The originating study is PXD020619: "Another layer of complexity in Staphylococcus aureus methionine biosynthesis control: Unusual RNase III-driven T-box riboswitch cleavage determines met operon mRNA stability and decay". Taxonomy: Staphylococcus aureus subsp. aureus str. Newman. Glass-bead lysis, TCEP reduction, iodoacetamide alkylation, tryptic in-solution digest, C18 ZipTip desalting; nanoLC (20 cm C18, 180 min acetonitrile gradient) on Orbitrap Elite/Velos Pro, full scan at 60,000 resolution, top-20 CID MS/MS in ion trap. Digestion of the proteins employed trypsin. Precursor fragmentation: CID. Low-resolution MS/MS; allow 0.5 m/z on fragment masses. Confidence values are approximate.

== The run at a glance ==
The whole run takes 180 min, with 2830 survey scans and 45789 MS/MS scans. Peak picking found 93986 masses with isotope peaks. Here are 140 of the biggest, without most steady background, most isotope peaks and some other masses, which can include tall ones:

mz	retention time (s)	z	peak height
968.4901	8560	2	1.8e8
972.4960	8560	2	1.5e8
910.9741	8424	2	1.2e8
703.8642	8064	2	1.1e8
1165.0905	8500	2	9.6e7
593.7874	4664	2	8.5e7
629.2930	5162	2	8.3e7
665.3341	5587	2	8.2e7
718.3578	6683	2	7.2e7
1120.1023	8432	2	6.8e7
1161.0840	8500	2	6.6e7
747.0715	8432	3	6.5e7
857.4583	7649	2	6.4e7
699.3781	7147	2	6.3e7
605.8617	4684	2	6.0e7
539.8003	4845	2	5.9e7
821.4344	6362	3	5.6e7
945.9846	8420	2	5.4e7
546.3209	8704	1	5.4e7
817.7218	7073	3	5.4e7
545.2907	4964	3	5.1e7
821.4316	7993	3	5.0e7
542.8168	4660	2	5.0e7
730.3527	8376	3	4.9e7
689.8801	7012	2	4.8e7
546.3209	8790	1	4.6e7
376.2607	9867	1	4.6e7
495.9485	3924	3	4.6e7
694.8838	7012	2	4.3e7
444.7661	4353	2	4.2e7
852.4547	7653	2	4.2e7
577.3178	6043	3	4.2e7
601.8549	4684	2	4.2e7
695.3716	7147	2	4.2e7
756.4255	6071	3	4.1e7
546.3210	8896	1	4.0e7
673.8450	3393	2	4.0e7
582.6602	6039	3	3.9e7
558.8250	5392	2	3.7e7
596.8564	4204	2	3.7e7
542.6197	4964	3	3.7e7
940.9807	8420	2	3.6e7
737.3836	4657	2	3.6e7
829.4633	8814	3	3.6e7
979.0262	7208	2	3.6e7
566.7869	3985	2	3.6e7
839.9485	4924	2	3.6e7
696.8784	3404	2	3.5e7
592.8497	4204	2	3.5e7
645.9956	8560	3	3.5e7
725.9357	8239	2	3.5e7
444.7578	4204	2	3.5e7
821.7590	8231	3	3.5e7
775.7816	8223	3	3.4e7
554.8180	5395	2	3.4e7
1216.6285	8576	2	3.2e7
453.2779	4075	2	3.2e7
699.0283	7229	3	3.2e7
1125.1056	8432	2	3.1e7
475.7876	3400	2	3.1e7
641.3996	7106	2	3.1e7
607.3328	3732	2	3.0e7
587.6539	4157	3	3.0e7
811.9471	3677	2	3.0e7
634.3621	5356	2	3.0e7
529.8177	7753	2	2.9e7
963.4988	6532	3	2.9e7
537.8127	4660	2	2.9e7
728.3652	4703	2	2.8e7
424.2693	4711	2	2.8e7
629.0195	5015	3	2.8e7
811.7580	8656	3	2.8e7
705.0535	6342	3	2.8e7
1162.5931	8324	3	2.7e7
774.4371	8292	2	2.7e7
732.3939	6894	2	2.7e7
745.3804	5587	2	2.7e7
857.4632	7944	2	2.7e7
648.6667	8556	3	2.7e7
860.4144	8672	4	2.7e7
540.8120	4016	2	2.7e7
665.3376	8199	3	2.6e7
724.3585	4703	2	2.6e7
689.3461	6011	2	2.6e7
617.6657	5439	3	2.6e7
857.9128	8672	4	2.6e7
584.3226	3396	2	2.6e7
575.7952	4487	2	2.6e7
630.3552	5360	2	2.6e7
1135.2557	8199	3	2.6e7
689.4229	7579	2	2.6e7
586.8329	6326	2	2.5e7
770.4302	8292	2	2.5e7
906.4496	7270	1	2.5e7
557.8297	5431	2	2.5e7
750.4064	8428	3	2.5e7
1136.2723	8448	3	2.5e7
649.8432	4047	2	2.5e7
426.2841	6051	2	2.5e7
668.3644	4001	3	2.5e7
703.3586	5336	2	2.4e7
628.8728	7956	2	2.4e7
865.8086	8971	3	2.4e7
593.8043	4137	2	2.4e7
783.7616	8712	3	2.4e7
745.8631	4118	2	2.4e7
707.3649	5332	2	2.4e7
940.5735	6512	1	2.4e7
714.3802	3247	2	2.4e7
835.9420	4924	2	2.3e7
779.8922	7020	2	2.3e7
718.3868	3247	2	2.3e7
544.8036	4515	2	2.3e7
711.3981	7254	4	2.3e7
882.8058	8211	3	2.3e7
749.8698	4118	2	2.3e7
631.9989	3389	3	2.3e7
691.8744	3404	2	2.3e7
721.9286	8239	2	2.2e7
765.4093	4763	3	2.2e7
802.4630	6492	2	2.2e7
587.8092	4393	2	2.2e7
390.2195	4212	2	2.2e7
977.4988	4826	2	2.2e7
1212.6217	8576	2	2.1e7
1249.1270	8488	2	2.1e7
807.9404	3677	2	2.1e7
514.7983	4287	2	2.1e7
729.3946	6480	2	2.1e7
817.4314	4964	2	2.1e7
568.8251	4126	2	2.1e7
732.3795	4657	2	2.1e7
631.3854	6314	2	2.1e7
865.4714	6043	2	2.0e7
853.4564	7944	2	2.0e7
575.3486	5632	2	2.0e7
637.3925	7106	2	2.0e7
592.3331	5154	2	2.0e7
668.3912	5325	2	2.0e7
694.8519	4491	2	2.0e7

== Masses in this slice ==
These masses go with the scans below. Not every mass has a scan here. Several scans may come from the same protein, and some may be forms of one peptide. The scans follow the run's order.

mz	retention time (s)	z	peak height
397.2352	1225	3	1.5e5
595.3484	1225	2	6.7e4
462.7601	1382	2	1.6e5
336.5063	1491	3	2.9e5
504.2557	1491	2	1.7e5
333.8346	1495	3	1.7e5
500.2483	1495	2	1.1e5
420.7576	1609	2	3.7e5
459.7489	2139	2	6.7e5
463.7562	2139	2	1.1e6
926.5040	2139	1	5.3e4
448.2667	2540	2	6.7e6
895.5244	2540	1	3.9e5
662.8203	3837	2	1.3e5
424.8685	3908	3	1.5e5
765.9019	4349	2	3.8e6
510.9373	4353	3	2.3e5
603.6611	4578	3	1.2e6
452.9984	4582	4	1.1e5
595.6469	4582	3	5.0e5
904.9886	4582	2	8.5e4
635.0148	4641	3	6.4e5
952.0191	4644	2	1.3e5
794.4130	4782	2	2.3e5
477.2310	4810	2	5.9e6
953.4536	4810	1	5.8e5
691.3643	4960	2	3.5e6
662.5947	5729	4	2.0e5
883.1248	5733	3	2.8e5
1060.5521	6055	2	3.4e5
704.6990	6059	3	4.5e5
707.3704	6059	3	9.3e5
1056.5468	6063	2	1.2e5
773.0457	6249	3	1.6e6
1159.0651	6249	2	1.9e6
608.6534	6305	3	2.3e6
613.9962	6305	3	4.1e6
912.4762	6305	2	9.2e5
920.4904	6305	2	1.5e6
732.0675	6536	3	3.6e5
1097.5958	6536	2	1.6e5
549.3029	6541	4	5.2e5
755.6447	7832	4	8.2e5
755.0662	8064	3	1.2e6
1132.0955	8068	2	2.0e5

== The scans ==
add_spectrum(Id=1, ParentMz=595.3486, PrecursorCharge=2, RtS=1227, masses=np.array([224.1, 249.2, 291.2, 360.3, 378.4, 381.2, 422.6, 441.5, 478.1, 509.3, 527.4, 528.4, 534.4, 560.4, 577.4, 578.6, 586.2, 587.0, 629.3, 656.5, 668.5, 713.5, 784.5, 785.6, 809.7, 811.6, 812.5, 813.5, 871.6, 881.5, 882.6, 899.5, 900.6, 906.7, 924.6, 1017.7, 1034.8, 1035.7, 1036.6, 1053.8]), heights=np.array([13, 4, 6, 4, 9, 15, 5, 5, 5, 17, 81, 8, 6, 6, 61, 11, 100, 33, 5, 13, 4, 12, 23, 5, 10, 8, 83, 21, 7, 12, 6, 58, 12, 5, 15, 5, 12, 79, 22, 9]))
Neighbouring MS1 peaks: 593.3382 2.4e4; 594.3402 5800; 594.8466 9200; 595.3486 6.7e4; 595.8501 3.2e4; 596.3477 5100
Peptide candidates:
1) VR(+10.01)DFQGVSK(+8.01)K(+8.01): firm, 99%
Labelled peaks: 378.4 is y3, 534.4 is y5, 809.7 is y7, 924.6 is y8, 381.2 is b3, 528.4 is b4, 656.5 is b5, 713.5 is b6, 812.5 is b7, 899.5 is b8, 1035.7 is b9, 360.3 is y3-H2O, 249.2 is b2-NH3, 881.5 is b8-H2O, 1017.7 is b9-H2O, 784.5 is a7, 871.6 is a8, 586.2 is parent-H2O 2+, 813.5 is b7 isotope, 900.6 is b8 isotope, 1036.6 is b9 isotope

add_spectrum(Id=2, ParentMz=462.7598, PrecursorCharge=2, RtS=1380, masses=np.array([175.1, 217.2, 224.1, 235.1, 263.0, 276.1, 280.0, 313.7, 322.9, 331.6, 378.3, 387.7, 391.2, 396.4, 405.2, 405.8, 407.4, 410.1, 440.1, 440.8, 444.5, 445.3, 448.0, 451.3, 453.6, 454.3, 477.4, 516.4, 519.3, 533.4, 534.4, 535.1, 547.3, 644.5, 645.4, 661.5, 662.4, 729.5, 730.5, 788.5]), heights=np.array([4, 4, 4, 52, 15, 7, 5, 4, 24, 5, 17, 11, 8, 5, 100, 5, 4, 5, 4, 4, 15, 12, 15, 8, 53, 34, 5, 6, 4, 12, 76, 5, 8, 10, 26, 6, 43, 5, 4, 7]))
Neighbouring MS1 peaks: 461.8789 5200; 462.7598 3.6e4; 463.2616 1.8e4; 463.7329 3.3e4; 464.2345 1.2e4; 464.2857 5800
Relative to scan 1, the neutral mass is about 265.18 Da lighter. Recurring here: scan 1's y3 and y5. Shifted by that mass: scan 1's b4 to 263.0 (b2 here), b5 to 391.2 (b3 here), b7 to 547.3 (b5 here).
Peptide candidates:
1) DFQGVSK(+8.01)K(+8.01): firm, 99%
Labelled peaks: 378.3 is y3, 477.4 is y4, 534.4 is y5, 662.4 is y6, 405.2 is y7 2+, 263.0 is b2, 391.2 is b3, 547.3 is b5, 516.4 is y5-H2O, 644.5 is y6-H2O, 645.4 is y6-NH3, 322.9 is y6-H2O 2+, 235.1 is a2, 519.3 is a5, 453.6 is parent-H2O 2+

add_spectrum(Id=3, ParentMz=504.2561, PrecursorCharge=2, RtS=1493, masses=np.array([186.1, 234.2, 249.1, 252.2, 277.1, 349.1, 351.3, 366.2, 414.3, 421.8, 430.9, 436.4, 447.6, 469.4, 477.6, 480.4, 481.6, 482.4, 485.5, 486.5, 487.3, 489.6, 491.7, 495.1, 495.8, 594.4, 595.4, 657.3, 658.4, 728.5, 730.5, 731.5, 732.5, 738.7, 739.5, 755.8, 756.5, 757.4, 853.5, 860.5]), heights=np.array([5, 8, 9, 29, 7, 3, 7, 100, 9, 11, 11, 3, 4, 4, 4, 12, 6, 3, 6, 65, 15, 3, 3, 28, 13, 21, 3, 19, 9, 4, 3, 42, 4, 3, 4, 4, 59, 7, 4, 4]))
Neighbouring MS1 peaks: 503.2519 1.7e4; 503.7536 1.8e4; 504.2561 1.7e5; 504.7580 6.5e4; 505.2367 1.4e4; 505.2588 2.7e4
Peptide candidates:
1) FEHNEVPK(+8.01): firm, 99%
Labelled peaks: 252.2 is y2, 351.3 is y3, 480.4 is y4, 594.4 is y5, 731.5 is y6, 366.2 is y6 2+, 860.5 is y7, 430.9 is y7 2+, 277.1 is b2, 414.3 is b3, 657.3 is b5, 756.5 is b6, 853.5 is b7, 234.2 is y2-H2O, 421.8 is y7-H2O 2+, 739.5 is b6-NH3, 249.1 is a2, 728.5 is a6, 495.1 is parent-H2O 2+, 595.4 is y5 isotope, 658.4 is b5 isotope, 732.5 is y6 isotope, 757.4 is b6 isotope

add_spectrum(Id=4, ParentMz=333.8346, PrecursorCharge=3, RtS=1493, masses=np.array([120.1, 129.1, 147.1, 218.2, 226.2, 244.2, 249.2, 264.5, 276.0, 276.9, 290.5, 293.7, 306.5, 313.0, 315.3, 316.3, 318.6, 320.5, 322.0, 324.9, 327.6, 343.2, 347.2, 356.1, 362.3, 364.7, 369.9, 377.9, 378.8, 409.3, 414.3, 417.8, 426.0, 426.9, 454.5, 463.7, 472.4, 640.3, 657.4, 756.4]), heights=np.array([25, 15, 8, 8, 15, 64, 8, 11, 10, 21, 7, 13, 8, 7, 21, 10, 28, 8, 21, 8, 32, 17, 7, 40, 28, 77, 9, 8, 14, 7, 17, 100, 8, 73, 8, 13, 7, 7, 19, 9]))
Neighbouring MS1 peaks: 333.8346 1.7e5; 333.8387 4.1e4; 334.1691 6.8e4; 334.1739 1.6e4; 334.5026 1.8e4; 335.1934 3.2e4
Relative to scan 3, the neutral mass is about 8.02 Da lighter. The peaks in common include that scan's b3, b5 and b6. Shifted by that mass, divided by the ion's charge: scan 3's y2 to 244.2, y3 to 343.2, y4 to 472.4, y6 2+ to 362.3, y7 2+ to 426.9.
Peptide candidates:
1) FEHNEVPK: firm, 99%
Labelled peaks: 147.1 is y1, 244.2 is y2, 343.2 is y3, 472.4 is y4, 293.7 is y5 2+, 362.3 is y6 2+, 426.9 is y7 2+, 414.3 is b3, 264.5 is b4 2+, 657.4 is b5, 756.4 is b6, 378.8 is b6 2+, 129.1 is y1-H2O, 226.2 is y2-H2O, 417.8 is y7-H2O 2+, 640.3 is b5-NH3, 369.9 is b6-H2O 2+, 249.2 is a2, 120.1 is immonium F

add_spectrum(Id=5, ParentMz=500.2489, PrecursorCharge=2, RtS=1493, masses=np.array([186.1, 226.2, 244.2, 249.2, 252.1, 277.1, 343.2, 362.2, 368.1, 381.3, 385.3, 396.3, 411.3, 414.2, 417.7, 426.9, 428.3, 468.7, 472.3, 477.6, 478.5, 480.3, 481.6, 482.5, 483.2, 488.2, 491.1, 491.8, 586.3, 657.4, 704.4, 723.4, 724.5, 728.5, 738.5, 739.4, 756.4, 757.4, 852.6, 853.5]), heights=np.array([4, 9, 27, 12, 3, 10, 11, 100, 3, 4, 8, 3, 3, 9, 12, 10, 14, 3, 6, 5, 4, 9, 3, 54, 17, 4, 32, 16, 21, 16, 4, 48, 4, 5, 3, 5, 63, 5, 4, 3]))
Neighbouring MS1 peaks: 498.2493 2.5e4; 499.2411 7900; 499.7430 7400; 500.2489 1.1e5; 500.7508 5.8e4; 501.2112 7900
The same neutral mass as scan 4, in a different charge state and at about the same time. Shared peaks include that scan's b3, b5, b6, y2, y3, y4, y6 2+ and y7 2+.
Peptide candidates:
1) FEHNEVPK: firm, 99%
Labelled peaks: 244.2 is y2, 343.2 is y3, 472.3 is y4, 586.3 is y5, 723.4 is y6, 362.2 is y6 2+, 852.6 is y7, 426.9 is y7 2+, 277.1 is b2, 414.2 is b3, 657.4 is b5, 756.4 is b6, 226.2 is y2-H2O, 396.3 is b3-H2O, 738.5 is b6-H2O, 739.4 is b6-NH3, 249.2 is a2, 491.1 is parent-H2O 2+, 724.5 is y6 isotope, 757.4 is b6 isotope

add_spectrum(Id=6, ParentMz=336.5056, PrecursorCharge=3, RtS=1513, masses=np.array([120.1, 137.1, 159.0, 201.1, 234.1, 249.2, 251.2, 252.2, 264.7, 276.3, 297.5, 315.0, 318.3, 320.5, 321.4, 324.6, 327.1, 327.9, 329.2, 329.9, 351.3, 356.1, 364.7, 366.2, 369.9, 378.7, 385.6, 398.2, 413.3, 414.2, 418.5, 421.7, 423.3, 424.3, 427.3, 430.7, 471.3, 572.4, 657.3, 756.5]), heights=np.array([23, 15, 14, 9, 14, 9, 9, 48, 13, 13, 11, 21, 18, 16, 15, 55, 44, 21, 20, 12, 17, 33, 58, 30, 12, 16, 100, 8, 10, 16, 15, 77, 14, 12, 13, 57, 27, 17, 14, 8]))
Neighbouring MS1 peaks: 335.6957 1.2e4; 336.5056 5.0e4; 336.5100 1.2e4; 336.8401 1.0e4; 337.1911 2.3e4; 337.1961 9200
Same neutral mass as scan 3, at another charge and at about the same time. Shared peaks include that scan's b3, b5, b6, y2, y3, y6 2+ and y7 2+.
Peptide candidates:
1) FEHNEVPK(+8.01): firm, 99%
Labelled peaks: 252.2 is y2, 351.3 is y3, 366.2 is y6 2+, 430.7 is y7 2+, 414.2 is b3, 264.7 is b4 2+, 657.3 is b5, 329.2 is b5 2+, 756.5 is b6, 378.7 is b6 2+, 427.3 is b7 2+, 137.1 is y1-H2O, 234.1 is y2-H2O, 369.9 is b6-H2O 2+, 249.2 is a2, 120.1 is immonium F

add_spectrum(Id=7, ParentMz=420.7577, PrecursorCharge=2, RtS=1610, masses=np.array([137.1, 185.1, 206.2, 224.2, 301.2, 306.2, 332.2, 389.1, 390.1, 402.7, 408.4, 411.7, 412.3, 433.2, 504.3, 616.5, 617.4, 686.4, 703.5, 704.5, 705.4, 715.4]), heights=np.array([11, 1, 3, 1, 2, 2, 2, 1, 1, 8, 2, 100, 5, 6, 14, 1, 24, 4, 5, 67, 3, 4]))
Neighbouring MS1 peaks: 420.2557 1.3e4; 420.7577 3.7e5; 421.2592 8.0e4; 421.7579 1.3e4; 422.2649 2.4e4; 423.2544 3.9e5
Peptide candidates:
1) K(+8.01)SIATFR(+10.01): firm, 99%
Labelled peaks: 433.2 is y3, 504.3 is y4, 617.4 is y5, 704.5 is y6, 224.2 is b2, 408.4 is b4, 686.4 is y6-H2O, 206.2 is b2-H2O, 411.7 is parent-H2O 2+, 705.4 is y6 isotope

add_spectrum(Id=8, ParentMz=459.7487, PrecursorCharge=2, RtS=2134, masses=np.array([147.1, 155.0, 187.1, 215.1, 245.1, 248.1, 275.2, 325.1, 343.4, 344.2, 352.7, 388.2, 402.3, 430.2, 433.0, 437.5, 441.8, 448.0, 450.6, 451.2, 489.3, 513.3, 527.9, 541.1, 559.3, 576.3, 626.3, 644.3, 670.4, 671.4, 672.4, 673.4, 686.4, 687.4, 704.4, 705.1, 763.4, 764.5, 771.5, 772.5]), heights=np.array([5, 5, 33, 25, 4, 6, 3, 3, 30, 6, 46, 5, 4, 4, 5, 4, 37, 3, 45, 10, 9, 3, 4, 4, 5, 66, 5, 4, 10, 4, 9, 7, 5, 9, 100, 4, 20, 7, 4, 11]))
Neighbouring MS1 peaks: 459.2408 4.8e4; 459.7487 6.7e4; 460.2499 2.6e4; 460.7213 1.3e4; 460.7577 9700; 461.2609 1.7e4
Peptide candidates:
1) DVQSTLQK: firm, 99%
Labelled peaks: 147.1 is y1, 275.2 is y2, 388.2 is y3, 489.3 is y4, 576.3 is y5, 704.4 is y6, 352.7 is y6 2+, 215.1 is b2, 430.2 is b4, 644.3 is b6, 772.5 is b7, 559.3 is y5-NH3, 686.4 is y6-H2O, 687.4 is y6-NH3, 325.1 is b3-H2O, 513.3 is b5-H2O, 626.3 is b6-H2O, 187.1 is a2, 450.6 is parent-H2O 2+

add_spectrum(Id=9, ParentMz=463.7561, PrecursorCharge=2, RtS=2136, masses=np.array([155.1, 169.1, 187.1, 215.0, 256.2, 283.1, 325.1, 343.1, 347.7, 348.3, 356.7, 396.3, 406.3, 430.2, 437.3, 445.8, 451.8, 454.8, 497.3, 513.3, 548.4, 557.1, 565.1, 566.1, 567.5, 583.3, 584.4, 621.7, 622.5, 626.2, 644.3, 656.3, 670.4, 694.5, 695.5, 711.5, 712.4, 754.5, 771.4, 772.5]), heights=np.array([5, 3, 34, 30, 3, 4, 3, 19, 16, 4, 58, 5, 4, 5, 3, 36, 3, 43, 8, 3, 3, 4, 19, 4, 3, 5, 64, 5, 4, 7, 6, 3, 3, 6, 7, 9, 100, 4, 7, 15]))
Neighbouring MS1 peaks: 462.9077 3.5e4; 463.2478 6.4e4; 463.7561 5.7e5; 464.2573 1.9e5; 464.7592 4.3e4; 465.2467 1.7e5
Relative to scan 8, this peptide measures about 8.01 Da heavier. Shared peaks include scan 8's b2, b4, b6 and b7. Moved by the same mass: that scan's y1 to 155.1, y2 to 283.1, y3 to 396.3, y4 to 497.3, y5 to 584.4.
Peptide candidates:
1) DVQSTLQK(+8.01): firm, 99%
Labelled peaks: 155.1 is y1, 283.1 is y2, 396.3 is y3, 497.3 is y4, 584.4 is y5, 712.4 is y6, 356.7 is y6 2+, 406.3 is y7 2+, 215.0 is b2, 343.1 is b3, 430.2 is b4, 644.3 is b6, 772.5 is b7, 695.5 is y6-NH3, 347.7 is y6-H2O 2+, 325.1 is b3-H2O, 513.3 is b5-H2O, 626.2 is b6-H2O, 754.5 is b7-H2O, 187.1 is a2, 454.8 is parent-H2O 2+

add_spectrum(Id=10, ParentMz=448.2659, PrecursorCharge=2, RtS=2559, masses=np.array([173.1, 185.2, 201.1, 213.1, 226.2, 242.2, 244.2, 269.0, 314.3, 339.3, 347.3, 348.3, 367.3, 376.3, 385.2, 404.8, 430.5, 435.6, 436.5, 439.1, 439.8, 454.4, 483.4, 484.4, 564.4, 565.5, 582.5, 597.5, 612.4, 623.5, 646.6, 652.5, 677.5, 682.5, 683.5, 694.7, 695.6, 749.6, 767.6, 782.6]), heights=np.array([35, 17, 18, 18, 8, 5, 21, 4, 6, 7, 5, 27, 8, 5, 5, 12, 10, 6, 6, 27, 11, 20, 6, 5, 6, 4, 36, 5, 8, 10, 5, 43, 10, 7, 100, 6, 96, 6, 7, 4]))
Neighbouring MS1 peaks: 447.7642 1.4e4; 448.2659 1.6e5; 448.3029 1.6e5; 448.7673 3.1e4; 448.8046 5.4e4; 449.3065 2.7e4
Peptide candidates:
1) IGQLVAER(+10.01): firm, 99%
Labelled peaks: 185.2 is y1, 314.3 is y2, 385.2 is y3, 597.5 is y5, 782.6 is y7, 582.5 is b6, 564.4 is b6-H2O, 483.4 is a5, 439.1 is parent-H2O 2+

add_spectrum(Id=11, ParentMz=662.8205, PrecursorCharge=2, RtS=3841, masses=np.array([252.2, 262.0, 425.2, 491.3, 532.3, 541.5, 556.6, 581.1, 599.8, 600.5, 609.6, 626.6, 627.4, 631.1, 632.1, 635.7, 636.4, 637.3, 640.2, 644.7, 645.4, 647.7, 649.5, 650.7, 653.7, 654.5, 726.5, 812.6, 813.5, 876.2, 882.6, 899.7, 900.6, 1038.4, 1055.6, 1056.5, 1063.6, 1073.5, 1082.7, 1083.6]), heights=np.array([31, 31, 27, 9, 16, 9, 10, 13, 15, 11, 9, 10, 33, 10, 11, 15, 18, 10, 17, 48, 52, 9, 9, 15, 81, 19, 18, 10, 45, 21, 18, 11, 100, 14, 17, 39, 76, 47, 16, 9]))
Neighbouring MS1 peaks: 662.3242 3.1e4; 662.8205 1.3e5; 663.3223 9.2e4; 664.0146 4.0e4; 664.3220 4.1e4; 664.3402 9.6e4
Peptide candidates:
1) FNYSSVM(+15.99)EVPK(+8.01): firm, 99%
Labelled peaks: 252.2 is y2, 627.4 is y5, 726.5 is y6, 813.5 is y7, 900.6 is y8, 1063.6 is y9, 532.3 is y9 2+, 262.0 is b2, 425.2 is b3, 1073.5 is b9, 882.6 is y8-H2O, 581.1 is b5-H2O, 1055.6 is b9-H2O, 653.7 is parent-H2O 2+

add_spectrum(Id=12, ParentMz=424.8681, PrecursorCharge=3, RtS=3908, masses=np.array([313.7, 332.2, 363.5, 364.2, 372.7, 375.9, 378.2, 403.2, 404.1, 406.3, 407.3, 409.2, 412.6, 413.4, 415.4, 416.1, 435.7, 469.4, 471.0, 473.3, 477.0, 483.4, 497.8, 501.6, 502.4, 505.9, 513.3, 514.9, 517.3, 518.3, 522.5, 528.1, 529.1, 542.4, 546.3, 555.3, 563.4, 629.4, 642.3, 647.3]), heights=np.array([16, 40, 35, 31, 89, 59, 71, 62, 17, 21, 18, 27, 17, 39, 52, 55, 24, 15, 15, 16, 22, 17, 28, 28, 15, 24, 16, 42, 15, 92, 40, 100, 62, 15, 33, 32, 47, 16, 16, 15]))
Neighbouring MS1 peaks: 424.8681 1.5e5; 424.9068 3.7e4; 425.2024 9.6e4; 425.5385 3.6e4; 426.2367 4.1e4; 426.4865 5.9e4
Peptide candidates:
1) YDHIPEDAFR(+10.01): firm, 99%
Labelled peaks: 332.2 is y2, 403.2 is y3, 518.3 is y4, 647.3 is y5, 372.7 is y6 2+, 497.8 is y8 2+, 555.3 is y9 2+, 416.1 is b3, 313.7 is b5 2+, 378.2 is b6 2+, 435.7 is b7 2+, 404.1 is y3 isotope

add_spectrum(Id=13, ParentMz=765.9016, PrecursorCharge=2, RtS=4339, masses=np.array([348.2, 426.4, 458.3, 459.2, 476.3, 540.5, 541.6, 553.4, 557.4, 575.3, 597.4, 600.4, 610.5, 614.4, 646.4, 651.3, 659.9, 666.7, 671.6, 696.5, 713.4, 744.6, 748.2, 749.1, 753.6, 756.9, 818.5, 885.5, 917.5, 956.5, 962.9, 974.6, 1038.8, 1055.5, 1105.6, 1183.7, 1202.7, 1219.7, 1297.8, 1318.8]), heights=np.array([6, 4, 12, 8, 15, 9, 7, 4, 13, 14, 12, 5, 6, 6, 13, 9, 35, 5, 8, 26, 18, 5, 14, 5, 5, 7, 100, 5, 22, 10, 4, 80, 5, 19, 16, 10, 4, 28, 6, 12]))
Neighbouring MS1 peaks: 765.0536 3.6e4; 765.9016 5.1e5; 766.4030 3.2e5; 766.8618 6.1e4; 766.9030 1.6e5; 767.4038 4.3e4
Peptide candidates:
1) IVVNMGVGDAVQNSK: firm, 99%
Labelled peaks: 348.2 is y3, 476.3 is y4, 575.3 is y5, 646.4 is y6, 818.5 is y8, 917.5 is y9, 974.6 is y10, 1105.6 is y11, 553.4 is y11 2+, 1219.7 is y12, 610.5 is y12 2+, 1318.8 is y13, 659.9 is y13 2+, 426.4 is b4, 557.4 is b5, 614.4 is b6, 713.4 is b7, 885.5 is b9, 956.5 is b10, 1055.5 is b11, 1183.7 is b12, 1297.8 is b13, 458.3 is y4-H2O, 1202.7 is y12-NH3, 540.5 is b5-NH3, 597.4 is b6-NH3, 696.5 is b7-NH3, 753.6 is b8-NH3, 756.9 is parent-H2O 2+

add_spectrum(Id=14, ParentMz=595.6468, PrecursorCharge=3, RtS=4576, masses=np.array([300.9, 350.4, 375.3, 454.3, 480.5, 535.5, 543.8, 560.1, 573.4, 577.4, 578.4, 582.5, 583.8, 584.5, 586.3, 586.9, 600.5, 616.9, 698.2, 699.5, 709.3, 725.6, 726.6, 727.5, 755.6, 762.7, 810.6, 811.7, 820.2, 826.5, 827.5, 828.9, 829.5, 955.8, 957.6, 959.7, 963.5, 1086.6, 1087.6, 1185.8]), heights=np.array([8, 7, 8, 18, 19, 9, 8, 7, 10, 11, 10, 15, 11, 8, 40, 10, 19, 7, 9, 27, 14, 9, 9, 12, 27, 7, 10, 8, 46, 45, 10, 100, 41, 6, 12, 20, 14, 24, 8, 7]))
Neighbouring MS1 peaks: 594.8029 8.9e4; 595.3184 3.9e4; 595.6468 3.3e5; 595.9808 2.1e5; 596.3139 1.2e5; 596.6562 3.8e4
Peptide candidates:
1) KFNYSSVMEVPKIDK: firm, 99%
Labelled peaks: 375.3 is y3, 600.5 is y5, 300.9 is y5 2+, 350.4 is y6 2+, 959.7 is y8, 480.5 is y8 2+, 573.4 is y10 2+, 616.9 is y11 2+, 755.6 is y13 2+, 828.9 is y14 2+, 727.5 is b6, 826.5 is b7, 957.6 is b8, 1086.6 is b9, 543.8 is b9 2+, 1185.8 is b10, 762.7 is b13 2+, 820.2 is b14 2+, 582.5 is y5-H2O, 810.6 is y7-H2O, 699.5 is y6 or a6, 827.5 is b7 isotope, 1087.6 is b9 isotope

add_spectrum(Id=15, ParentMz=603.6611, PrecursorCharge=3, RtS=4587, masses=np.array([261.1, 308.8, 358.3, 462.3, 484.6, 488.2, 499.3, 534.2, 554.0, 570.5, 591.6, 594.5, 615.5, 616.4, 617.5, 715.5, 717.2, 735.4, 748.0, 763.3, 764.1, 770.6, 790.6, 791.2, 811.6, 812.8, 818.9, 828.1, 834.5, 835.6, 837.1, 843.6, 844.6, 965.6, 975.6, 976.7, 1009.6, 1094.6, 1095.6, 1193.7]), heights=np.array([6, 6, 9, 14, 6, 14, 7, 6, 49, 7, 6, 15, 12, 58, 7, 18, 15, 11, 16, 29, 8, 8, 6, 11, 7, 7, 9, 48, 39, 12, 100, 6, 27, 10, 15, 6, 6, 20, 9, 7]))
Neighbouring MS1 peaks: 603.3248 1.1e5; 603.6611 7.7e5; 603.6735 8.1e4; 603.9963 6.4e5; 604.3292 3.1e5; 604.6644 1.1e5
Peptide candidates:
1) K(+8.01)FNYSSVMEVPK(+8.01)IDK(+8.01): firm, 99%
Labelled peaks: 616.4 is y5, 308.8 is y5 2+, 715.5 is y6, 358.3 is y6 2+, 844.6 is y7, 975.6 is y8, 488.2 is y8 2+, 763.3 is y13 2+, 837.1 is y14 2+, 735.4 is b6, 834.5 is b7, 965.6 is b8, 1094.6 is b9, 1193.7 is b10, 770.6 is b13 2+, 828.1 is b14 2+, 818.9 is b14-H2O 2+, 617.5 is y5 isotope, 835.6 is b7 isotope, 976.7 is y8 isotope, 1095.6 is b9 isotope

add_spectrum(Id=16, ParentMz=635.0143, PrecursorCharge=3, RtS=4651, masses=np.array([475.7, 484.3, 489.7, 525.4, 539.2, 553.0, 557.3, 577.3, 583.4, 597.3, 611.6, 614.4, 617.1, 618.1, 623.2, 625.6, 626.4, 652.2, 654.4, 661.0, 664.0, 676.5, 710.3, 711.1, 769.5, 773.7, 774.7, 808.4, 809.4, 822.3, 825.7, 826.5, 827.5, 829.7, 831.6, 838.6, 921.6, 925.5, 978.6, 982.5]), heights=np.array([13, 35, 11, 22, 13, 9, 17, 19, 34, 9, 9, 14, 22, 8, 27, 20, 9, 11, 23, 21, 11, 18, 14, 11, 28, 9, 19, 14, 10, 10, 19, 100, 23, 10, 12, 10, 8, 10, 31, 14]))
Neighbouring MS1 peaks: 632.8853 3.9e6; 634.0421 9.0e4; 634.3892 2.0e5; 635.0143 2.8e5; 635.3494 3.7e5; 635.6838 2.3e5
Peptide candidates:
1) IDK(+8.01)IVVNMGVGDAVQNSK(+8.01): firm, 99%
Labelled peaks: 484.3 is y4, 583.4 is y5, 654.4 is y6, 769.5 is y7, 826.5 is y8, 925.5 is y9, 982.5 is y10, 557.3 is y11 2+, 614.4 is y12 2+, 664.0 is y13 2+, 676.5 is b6, 921.6 is b8, 978.6 is b9, 625.6 is b12 2+, 661.0 is b13 2+, 774.7 is b15 2+, 831.6 is b16 2+, 808.4 is y8-H2O, 827.5 is y8 isotope

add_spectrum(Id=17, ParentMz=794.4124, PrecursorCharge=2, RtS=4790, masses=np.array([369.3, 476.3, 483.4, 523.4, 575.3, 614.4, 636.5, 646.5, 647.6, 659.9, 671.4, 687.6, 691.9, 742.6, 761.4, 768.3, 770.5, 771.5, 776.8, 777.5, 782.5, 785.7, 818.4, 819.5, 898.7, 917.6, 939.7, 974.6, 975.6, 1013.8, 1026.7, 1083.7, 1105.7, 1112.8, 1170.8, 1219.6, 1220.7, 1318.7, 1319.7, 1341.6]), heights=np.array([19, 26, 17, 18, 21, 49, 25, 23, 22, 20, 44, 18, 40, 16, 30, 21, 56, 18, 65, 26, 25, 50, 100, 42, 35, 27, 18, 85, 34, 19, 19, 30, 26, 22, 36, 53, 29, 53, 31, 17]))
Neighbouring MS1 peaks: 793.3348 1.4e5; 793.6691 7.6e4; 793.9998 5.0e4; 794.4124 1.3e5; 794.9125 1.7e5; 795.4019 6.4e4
Against scan 13, the neutral mass is about 57.02 Da heavier. Shared peaks include that scan's y6, y8, y9, y10, y11, y12, y13 and y13 2+. Moved by the same mass: scan 13's b4 to 483.4, b5 to 614.4, b6 to 671.4, b7 to 770.5, b11 to 1112.8.
Peptide candidates:
1) (+57.02)-IVVNMGVGDAVQNSK: fair, 75%
Labelled peaks: 476.3 is y4, 575.3 is y5, 646.5 is y6, 761.4 is y7, 818.4 is y8, 917.6 is y9, 974.6 is y10, 1105.7 is y11, 1219.6 is y12, 1318.7 is y13, 659.9 is y13 2+, 369.3 is b3, 483.4 is b4, 614.4 is b5, 671.4 is b6, 770.5 is b7, 1112.8 is b11, 785.7 is parent-H2O 2+, 771.5 is b7 isotope, 819.5 is y8 isotope, 975.6 is y10 isotope, 1220.7 is y12 isotope, 1319.7 is y13 isotope

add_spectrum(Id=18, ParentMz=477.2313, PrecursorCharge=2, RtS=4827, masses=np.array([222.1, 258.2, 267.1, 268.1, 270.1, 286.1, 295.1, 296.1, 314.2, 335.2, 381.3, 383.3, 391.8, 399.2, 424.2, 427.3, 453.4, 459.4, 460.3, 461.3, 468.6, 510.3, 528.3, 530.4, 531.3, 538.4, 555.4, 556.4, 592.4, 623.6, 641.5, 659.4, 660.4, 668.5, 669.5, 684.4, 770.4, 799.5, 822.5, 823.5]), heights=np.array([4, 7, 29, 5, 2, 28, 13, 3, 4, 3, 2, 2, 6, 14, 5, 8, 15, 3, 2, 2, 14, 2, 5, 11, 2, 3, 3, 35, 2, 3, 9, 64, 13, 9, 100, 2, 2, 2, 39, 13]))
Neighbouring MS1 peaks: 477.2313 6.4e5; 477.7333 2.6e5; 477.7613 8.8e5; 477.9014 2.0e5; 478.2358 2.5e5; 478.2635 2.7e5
Peptide candidates:
1) MYEFLDK(+8.01): firm, 99%
Labelled peaks: 383.3 is y3, 530.4 is y4, 659.4 is y5, 822.5 is y6, 295.1 is b2, 424.2 is b3, 684.4 is b5, 641.5 is y5-H2O, 267.1 is a2, 531.3 is y4 isotope, 660.4 is y5 isotope, 823.5 is y6 isotope

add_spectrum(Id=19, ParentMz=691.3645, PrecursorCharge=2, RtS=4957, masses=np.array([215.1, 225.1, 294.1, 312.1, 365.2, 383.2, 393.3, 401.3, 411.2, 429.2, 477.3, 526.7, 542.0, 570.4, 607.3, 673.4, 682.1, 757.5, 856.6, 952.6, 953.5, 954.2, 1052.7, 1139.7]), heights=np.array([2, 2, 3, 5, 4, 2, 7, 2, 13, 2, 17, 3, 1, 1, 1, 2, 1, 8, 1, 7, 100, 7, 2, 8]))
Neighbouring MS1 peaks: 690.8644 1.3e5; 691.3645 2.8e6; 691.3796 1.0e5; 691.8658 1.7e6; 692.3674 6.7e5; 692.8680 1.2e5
Peptide candidates:
1) EISVPVGDETLGR(+10.01): firm, 99%
Labelled peaks: 757.5 is y7, 953.5 is y9, 477.3 is y9 2+, 1052.7 is y10, 526.7 is y10 2+, 1139.7 is y11, 312.1 is b3-H2O, 411.2 is b4-H2O

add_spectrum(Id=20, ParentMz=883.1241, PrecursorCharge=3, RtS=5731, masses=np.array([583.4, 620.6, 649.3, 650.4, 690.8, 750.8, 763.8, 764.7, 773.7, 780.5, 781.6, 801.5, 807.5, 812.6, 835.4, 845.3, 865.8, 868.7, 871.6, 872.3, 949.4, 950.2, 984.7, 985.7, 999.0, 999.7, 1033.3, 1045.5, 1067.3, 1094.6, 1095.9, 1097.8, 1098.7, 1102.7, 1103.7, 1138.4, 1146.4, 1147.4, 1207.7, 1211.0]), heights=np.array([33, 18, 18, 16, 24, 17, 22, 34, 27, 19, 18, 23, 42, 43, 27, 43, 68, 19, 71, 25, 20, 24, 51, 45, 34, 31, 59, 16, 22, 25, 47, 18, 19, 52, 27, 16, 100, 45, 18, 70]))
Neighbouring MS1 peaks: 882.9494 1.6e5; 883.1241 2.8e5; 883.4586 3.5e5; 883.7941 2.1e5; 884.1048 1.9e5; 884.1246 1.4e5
Peptide candidates:
1) NLETGK(+8.01)VDITSQNHGYAIDIDSLK(+8.01): firm, 99%
Labelled peaks: 583.4 is y5, 1045.5 is y9, 1102.7 is y10, 620.6 is y11 2+, 835.4 is y15 2+, 949.4 is y17 2+, 999.0 is y18 2+, 1067.3 is y19 2+, 1095.9 is y20 2+, 1146.4 is y21 2+, 1211.0 is y22 2+, 845.3 is y23 3+, 773.7 is b14 2+, 1033.3 is b19 2+, 764.7 is y21 3+ or b14-H2O 2+, 1103.7 is y10 isotope

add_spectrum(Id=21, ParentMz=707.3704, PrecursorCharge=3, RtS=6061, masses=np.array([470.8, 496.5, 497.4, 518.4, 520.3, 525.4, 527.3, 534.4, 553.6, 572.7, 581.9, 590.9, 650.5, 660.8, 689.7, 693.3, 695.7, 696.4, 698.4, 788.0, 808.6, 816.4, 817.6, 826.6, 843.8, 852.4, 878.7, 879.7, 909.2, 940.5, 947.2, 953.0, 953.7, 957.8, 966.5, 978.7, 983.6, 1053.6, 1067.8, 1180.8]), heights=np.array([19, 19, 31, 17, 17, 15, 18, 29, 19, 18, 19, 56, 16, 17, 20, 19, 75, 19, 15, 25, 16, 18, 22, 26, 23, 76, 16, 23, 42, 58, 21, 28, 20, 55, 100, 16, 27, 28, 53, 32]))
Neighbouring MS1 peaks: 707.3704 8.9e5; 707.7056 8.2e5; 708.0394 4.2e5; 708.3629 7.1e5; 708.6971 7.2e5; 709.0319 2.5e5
Peptide candidates:
1) STDLEVTHLALNDGTVEGLK(+8.01): good, 90%
Labelled peaks: 553.6 is y5, 826.6 is y8, 940.5 is y9, 470.8 is y9 2+, 1053.6 is y10, 527.3 is y10 2+, 788.0 is y15 2+, 852.4 is y16 2+, 909.2 is y17 2+, 966.5 is y18 2+, 1067.8 is b10, 534.4 is b10 2+, 1180.8 is b11, 590.9 is b11 2+, 983.6 is b19 2+, 808.6 is y8-H2O, 978.7 is b9-H2O, 525.4 is b10-H2O 2+, 581.9 is b11-H2O 2+, 518.4 is a5 or y10-H2O 2+

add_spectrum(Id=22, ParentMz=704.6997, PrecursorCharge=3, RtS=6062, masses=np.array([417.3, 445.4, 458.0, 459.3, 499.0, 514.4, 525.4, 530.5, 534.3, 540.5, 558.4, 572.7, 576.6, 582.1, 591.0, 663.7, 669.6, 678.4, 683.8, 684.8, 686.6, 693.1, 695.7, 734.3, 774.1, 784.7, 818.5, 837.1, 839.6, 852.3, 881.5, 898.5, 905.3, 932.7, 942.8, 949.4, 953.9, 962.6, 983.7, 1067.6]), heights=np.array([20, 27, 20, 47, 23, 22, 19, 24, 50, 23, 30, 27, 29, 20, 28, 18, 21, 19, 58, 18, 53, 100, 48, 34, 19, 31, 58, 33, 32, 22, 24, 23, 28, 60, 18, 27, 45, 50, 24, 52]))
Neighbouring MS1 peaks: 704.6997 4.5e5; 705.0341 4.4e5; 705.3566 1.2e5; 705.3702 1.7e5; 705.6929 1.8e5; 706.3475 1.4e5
Compared with scan 21, the neutral mass is about 8.01 Da lighter. The peaks in common include that scan's b10, b10 2+, b11 2+ and b19 2+. Shifted by that mass, divided by the ion's charge: scan 21's y8 to 818.5, y9 to 932.7, y17 2+ to 905.3, y18 2+ to 962.6.
Peptide candidates:
1) STDLEVTHLALNDGTVEGLK: firm, 99%
Labelled peaks: 818.5 is y8, 932.7 is y9, 683.8 is y13 2+, 905.3 is y17 2+, 962.6 is y18 2+, 417.3 is b4, 499.0 is b9 2+, 1067.6 is b10, 534.3 is b10 2+, 591.0 is b11 2+, 784.7 is b15 2+, 898.5 is b17 2+, 983.7 is b19 2+, 514.4 is y10-H2O 2+, 525.4 is b10-H2O 2+, 582.1 is b11-H2O 2+, 734.3 is y14 2+ or b14 2+

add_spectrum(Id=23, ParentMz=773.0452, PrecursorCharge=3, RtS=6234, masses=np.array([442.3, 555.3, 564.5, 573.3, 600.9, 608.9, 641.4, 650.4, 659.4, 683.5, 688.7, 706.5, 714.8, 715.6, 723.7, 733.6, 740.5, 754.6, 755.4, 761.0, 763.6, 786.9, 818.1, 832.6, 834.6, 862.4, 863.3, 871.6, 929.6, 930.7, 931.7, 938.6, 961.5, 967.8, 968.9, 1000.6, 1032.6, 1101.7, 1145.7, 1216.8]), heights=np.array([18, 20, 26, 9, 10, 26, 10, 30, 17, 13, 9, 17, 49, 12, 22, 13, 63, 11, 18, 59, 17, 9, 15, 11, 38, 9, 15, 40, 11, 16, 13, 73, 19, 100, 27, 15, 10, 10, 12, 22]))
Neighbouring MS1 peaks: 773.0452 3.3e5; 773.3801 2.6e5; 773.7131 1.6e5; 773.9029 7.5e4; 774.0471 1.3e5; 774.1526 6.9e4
Peptide candidates:
1) MPSAVGYQPTLATEMGQLQER(+10.01): firm, 99%
Labelled peaks: 442.3 is y3, 555.3 is y4, 683.5 is y5, 740.5 is y6, 871.6 is y7, 1000.6 is y8, 1101.7 is y9, 706.5 is b7, 834.6 is b8, 1032.6 is b10, 1145.7 is b11, 573.3 is b11 2+, 1216.8 is b12, 608.9 is b12 2+, 659.4 is b13 2+, 818.1 is b16 2+, 938.6 is b18 2+, 733.6 is y13-H2O 2+, 564.5 is b11-H2O 2+, 650.4 is b13-H2O 2+, 929.6 is b18-H2O 2+

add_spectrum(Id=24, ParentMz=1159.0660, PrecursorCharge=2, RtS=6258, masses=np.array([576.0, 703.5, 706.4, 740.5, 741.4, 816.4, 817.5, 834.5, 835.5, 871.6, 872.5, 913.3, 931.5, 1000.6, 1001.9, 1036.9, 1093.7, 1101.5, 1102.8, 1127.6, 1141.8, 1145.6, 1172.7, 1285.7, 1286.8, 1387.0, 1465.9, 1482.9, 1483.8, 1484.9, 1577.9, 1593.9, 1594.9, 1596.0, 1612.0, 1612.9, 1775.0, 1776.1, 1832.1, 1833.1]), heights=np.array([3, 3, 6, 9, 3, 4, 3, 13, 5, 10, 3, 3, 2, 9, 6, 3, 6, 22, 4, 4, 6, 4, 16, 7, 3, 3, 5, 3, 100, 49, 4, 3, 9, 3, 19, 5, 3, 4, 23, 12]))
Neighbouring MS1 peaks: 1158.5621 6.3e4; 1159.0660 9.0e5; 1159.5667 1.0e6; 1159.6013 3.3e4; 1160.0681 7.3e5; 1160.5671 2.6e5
Same neutral mass as scan 23, in a different charge state and at about the same time. The peaks in common include scan 23's b7, b8, b11, y6, y7, y8 and y9.
Peptide candidates:
1) MPSAVGYQPTLATEMGQLQER(+10.01): firm, 99%
Labelled peaks: 740.5 is y6, 871.6 is y7, 1000.6 is y8, 1101.5 is y9, 1172.7 is y10, 1285.7 is y11, 1483.8 is y13, 1612.0 is y14, 1775.0 is y15, 1832.1 is y16, 1093.7 is y20 2+, 706.4 is b7, 834.5 is b8, 931.5 is b9, 1145.6 is b11, 1577.9 is b15, 1465.9 is y13-H2O, 1593.9 is y14-H2O, 1594.9 is y14-NH3, 816.4 is b8-H2O, 1127.6 is b11-H2O, 741.4 is y6 isotope, 835.5 is b8 isotope, 872.5 is y7 isotope, 1286.8 is y11 isotope, 1484.9 is y13 isotope, 1596.0 is y14-NH3 isotope, 1612.9 is y14 isotope, 1833.1 is y16 isotope

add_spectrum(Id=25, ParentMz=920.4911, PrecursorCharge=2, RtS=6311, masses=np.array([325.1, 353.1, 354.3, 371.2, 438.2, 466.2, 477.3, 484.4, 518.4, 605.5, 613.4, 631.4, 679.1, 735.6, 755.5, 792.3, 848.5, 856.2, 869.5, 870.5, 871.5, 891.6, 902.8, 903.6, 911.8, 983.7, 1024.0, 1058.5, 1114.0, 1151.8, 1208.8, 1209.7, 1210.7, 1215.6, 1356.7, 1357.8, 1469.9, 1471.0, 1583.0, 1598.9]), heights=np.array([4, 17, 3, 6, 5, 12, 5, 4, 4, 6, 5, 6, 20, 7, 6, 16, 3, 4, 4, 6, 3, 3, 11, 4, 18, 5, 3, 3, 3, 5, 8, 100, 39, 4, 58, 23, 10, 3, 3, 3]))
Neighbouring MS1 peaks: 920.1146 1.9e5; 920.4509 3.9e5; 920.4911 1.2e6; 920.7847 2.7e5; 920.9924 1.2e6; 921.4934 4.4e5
Peptide candidates:
1) EQLIFPEIDYDK(+8.01)VSK(+8.01): firm, 99%
Labelled peaks: 477.3 is y4, 755.5 is y6, 870.5 is y7, 983.7 is y8, 1209.7 is y10, 605.5 is y10 2+, 1356.7 is y11, 679.1 is y11 2+, 1469.9 is y12, 735.6 is y12 2+, 1583.0 is y13, 792.3 is y13 2+, 856.2 is y14 2+, 371.2 is b3, 484.4 is b4, 631.4 is b5, 1598.9 is b13, 353.1 is b3-H2O, 466.2 is b4-H2O, 613.4 is b5-H2O, 911.8 is parent-H2O 2+, 871.5 is y7 isotope, 1210.7 is y10 isotope, 1357.8 is y11 isotope, 1471.0 is y12 isotope

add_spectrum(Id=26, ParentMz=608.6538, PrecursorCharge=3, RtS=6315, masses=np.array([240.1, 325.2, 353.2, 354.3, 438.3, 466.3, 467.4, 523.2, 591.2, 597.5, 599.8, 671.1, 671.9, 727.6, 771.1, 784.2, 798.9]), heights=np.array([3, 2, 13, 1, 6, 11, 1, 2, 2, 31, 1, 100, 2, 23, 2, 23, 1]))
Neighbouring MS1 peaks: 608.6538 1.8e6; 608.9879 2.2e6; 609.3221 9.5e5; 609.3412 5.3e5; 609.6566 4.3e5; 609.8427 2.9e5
Against scan 25, the neutral mass is about 16.03 Da lighter. Moved by the same mass, divided by the ion's charge: that scan's y10 2+ to 597.5, y11 2+ to 671.1, y12 2+ to 727.6, y13 2+ to 784.2.
Peptide candidates:
1) EQLIFPEIDYDKVSK: good, 90%
Labelled peaks: 597.5 is y10 2+, 671.1 is y11 2+, 727.6 is y12 2+, 784.2 is y13 2+, 523.2 is y13 3+, 240.1 is b2-H2O, 353.2 is b3-H2O, 466.3 is b4-H2O, 354.3 is b3-H2O isotope, 467.4 is b4-H2O isotope

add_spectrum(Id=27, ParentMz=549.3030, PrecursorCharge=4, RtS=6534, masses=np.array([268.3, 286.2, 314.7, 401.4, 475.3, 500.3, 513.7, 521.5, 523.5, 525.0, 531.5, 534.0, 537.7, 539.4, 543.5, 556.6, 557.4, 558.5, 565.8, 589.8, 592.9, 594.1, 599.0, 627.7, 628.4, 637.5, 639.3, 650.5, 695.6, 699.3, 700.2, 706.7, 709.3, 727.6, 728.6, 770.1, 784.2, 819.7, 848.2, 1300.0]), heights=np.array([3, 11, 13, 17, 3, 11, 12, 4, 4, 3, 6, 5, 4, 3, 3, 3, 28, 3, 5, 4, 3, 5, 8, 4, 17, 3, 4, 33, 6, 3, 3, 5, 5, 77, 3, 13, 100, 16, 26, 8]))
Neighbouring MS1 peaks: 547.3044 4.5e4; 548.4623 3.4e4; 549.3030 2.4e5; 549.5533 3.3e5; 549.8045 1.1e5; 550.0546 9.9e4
Peptide candidates:
1) TLHDVLELHQIPGIAGVDTR(+10.01): firm, 99%
Labelled peaks: 286.2 is y2, 401.4 is y3, 500.3 is y4, 557.4 is y5, 628.4 is y6, 314.7 is y6 2+, 637.5 is y12 2+, 594.1 is b10 2+, 1300.0 is b11, 650.5 is b11 2+, 727.6 is b13 2+, 784.2 is b14 2+, 819.7 is b15 2+, 848.2 is b16 2+, 268.3 is y2-H2O, 539.4 is y5-H2O, 558.5 is y5 isotope

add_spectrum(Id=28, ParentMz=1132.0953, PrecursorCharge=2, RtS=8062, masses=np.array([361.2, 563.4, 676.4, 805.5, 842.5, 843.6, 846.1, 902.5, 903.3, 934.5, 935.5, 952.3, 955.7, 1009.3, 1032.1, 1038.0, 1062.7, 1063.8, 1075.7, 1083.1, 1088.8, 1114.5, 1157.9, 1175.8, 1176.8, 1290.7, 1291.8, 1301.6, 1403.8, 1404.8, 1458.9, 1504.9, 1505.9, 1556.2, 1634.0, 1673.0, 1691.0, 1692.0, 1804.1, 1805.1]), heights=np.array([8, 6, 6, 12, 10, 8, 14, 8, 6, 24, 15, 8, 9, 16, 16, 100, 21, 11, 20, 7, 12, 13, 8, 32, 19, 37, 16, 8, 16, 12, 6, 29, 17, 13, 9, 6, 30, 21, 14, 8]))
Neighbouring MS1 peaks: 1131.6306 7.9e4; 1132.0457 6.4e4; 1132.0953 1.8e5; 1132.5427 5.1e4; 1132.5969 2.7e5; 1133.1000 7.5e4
Peptide candidates:
1) VFNVLGETIDLKEEISDSVR: firm, 99%
Labelled peaks: 563.4 is y5, 676.4 is y6, 805.5 is y7, 934.5 is y8, 1062.7 is y9, 1175.8 is y10, 1290.7 is y11, 1403.8 is y12, 1504.9 is y13, 1634.0 is y14, 1691.0 is y15, 846.1 is y15 2+, 1804.1 is y16, 902.5 is y16 2+, 1009.3 is y18 2+, 1088.8 is b10, 1458.9 is b13, 842.5 is b8-H2O, 955.7 is b9-H2O, 952.3 is y17 2+ or b17 2+, 935.5 is y8 isotope, 1063.8 is y9 isotope, 1176.8 is y10 isotope, 1291.8 is y11 isotope, 1404.8 is y12 isotope, 1505.9 is y13 isotope, 1692.0 is y15 isotope, 1805.1 is y16 isotope

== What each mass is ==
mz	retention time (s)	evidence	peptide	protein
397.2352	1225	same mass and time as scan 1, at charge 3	VR(+10.01)DFQGVSK(+8.01)K(+8.01)	rplE
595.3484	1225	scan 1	VR(+10.01)DFQGVSK(+8.01)K(+8.01)	rplE
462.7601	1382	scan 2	DFQGVSK(+8.01)K(+8.01)	rplE
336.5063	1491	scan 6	FEHNEVPK(+8.01)	atpD
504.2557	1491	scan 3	FEHNEVPK(+8.01)	atpD
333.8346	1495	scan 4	FEHNEVPK	atpD
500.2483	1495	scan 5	FEHNEVPK	atpD
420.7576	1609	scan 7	K(+8.01)SIATFR(+10.01)	rplE
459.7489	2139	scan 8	DVQSTLQK	atpD
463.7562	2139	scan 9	DVQSTLQK(+8.01)	atpD
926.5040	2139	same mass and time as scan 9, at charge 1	DVQSTLQK(+8.01)	atpD
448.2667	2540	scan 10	IGQLVAER(+10.01)	Formate dehydrogenase (A0A0H3KDH5)
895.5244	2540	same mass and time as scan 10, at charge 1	IGQLVAER(+10.01)	Formate dehydrogenase (A0A0H3KDH5)
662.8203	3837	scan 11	FNYSSVM(+15.99)EVPK(+8.01)	rplE
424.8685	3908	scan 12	YDHIPEDAFR(+10.01)	atpD
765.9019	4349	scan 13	IVVNMGVGDAVQNSK	rplE
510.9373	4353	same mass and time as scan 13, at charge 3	IVVNMGVGDAVQNSK	rplE
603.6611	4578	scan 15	K(+8.01)FNYSSVMEVPK(+8.01)IDK(+8.01)	rplE
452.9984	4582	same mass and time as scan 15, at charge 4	K(+8.01)FNYSSVMEVPK(+8.01)IDK(+8.01)	rplE
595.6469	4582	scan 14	KFNYSSVMEVPKIDK	rplE
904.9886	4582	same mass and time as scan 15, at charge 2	K(+8.01)FNYSSVMEVPK(+8.01)IDK(+8.01)	rplE
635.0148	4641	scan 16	IDK(+8.01)IVVNMGVGDAVQNSK(+8.01)	rplE
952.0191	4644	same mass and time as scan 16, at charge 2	IDK(+8.01)IVVNMGVGDAVQNSK(+8.01)	rplE
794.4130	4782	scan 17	(+57.02)-IVVNMGVGDAVQNSK (uncertain)	rplE, if the peptide is right
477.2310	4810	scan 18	MYEFLDK(+8.01)	rplE
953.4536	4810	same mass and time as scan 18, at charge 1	MYEFLDK(+8.01)	rplE
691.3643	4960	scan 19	EISVPVGDETLGR(+10.01)	atpD
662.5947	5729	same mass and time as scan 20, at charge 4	NLETGK(+8.01)VDITSQNHGYAIDIDSLK(+8.01)	carA
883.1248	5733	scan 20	NLETGK(+8.01)VDITSQNHGYAIDIDSLK(+8.01)	carA
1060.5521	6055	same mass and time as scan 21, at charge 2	STDLEVTHLALNDGTVEGLK(+8.01)	carA
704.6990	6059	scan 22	STDLEVTHLALNDGTVEGLK	carA
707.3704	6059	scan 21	STDLEVTHLALNDGTVEGLK(+8.01)	carA
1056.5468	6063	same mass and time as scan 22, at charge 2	STDLEVTHLALNDGTVEGLK	carA
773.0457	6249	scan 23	MPSAVGYQPTLATEMGQLQER(+10.01)	atpD
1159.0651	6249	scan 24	MPSAVGYQPTLATEMGQLQER(+10.01)	atpD
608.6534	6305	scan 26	EQLIFPEIDYDKVSK	rplE
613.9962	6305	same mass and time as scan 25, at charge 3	EQLIFPEIDYDK(+8.01)VSK(+8.01)	rplE
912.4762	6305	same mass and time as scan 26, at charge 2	EQLIFPEIDYDKVSK	rplE
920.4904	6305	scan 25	EQLIFPEIDYDK(+8.01)VSK(+8.01)	rplE
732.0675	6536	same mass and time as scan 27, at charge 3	TLHDVLELHQIPGIAGVDTR(+10.01)	carA
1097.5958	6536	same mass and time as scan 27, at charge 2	TLHDVLELHQIPGIAGVDTR(+10.01)	carA
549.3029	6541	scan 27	TLHDVLELHQIPGIAGVDTR(+10.01)	carA
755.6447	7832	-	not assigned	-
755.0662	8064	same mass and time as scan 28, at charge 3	VFNVLGETIDLKEEISDSVR	atpD
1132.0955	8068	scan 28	VFNVLGETIDLKEEISDSVR	atpD

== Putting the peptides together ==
- Scans 1, 2, 7, 11, 13, 14, 15, 16, 18, 25 and 26: 9 peptides of Large ribosomal subunit protein uL5 (rplE, A6QJ80). These scans cover residues 19-48, 72-78, 96-102, 111-120 and 134-148 of its 179 residues. Scan 17 may belong here too.
- Scans 3, 4, 5, 6, 8, 9, 12, 19, 23, 24 and 28: 6 peptides of ATP synthase subunit beta (atpD, A6QIU7). These scans cover residues 18-25, 79-111, 268-288, 366-373 and 442-451 of its 470 residues.
- Scans 20, 21, 22 and 27: 3 peptides of Carbamoyl phosphate synthase small chain (carA, P63729). These scans cover residues 97-116 and 278-321 of its 366 residues.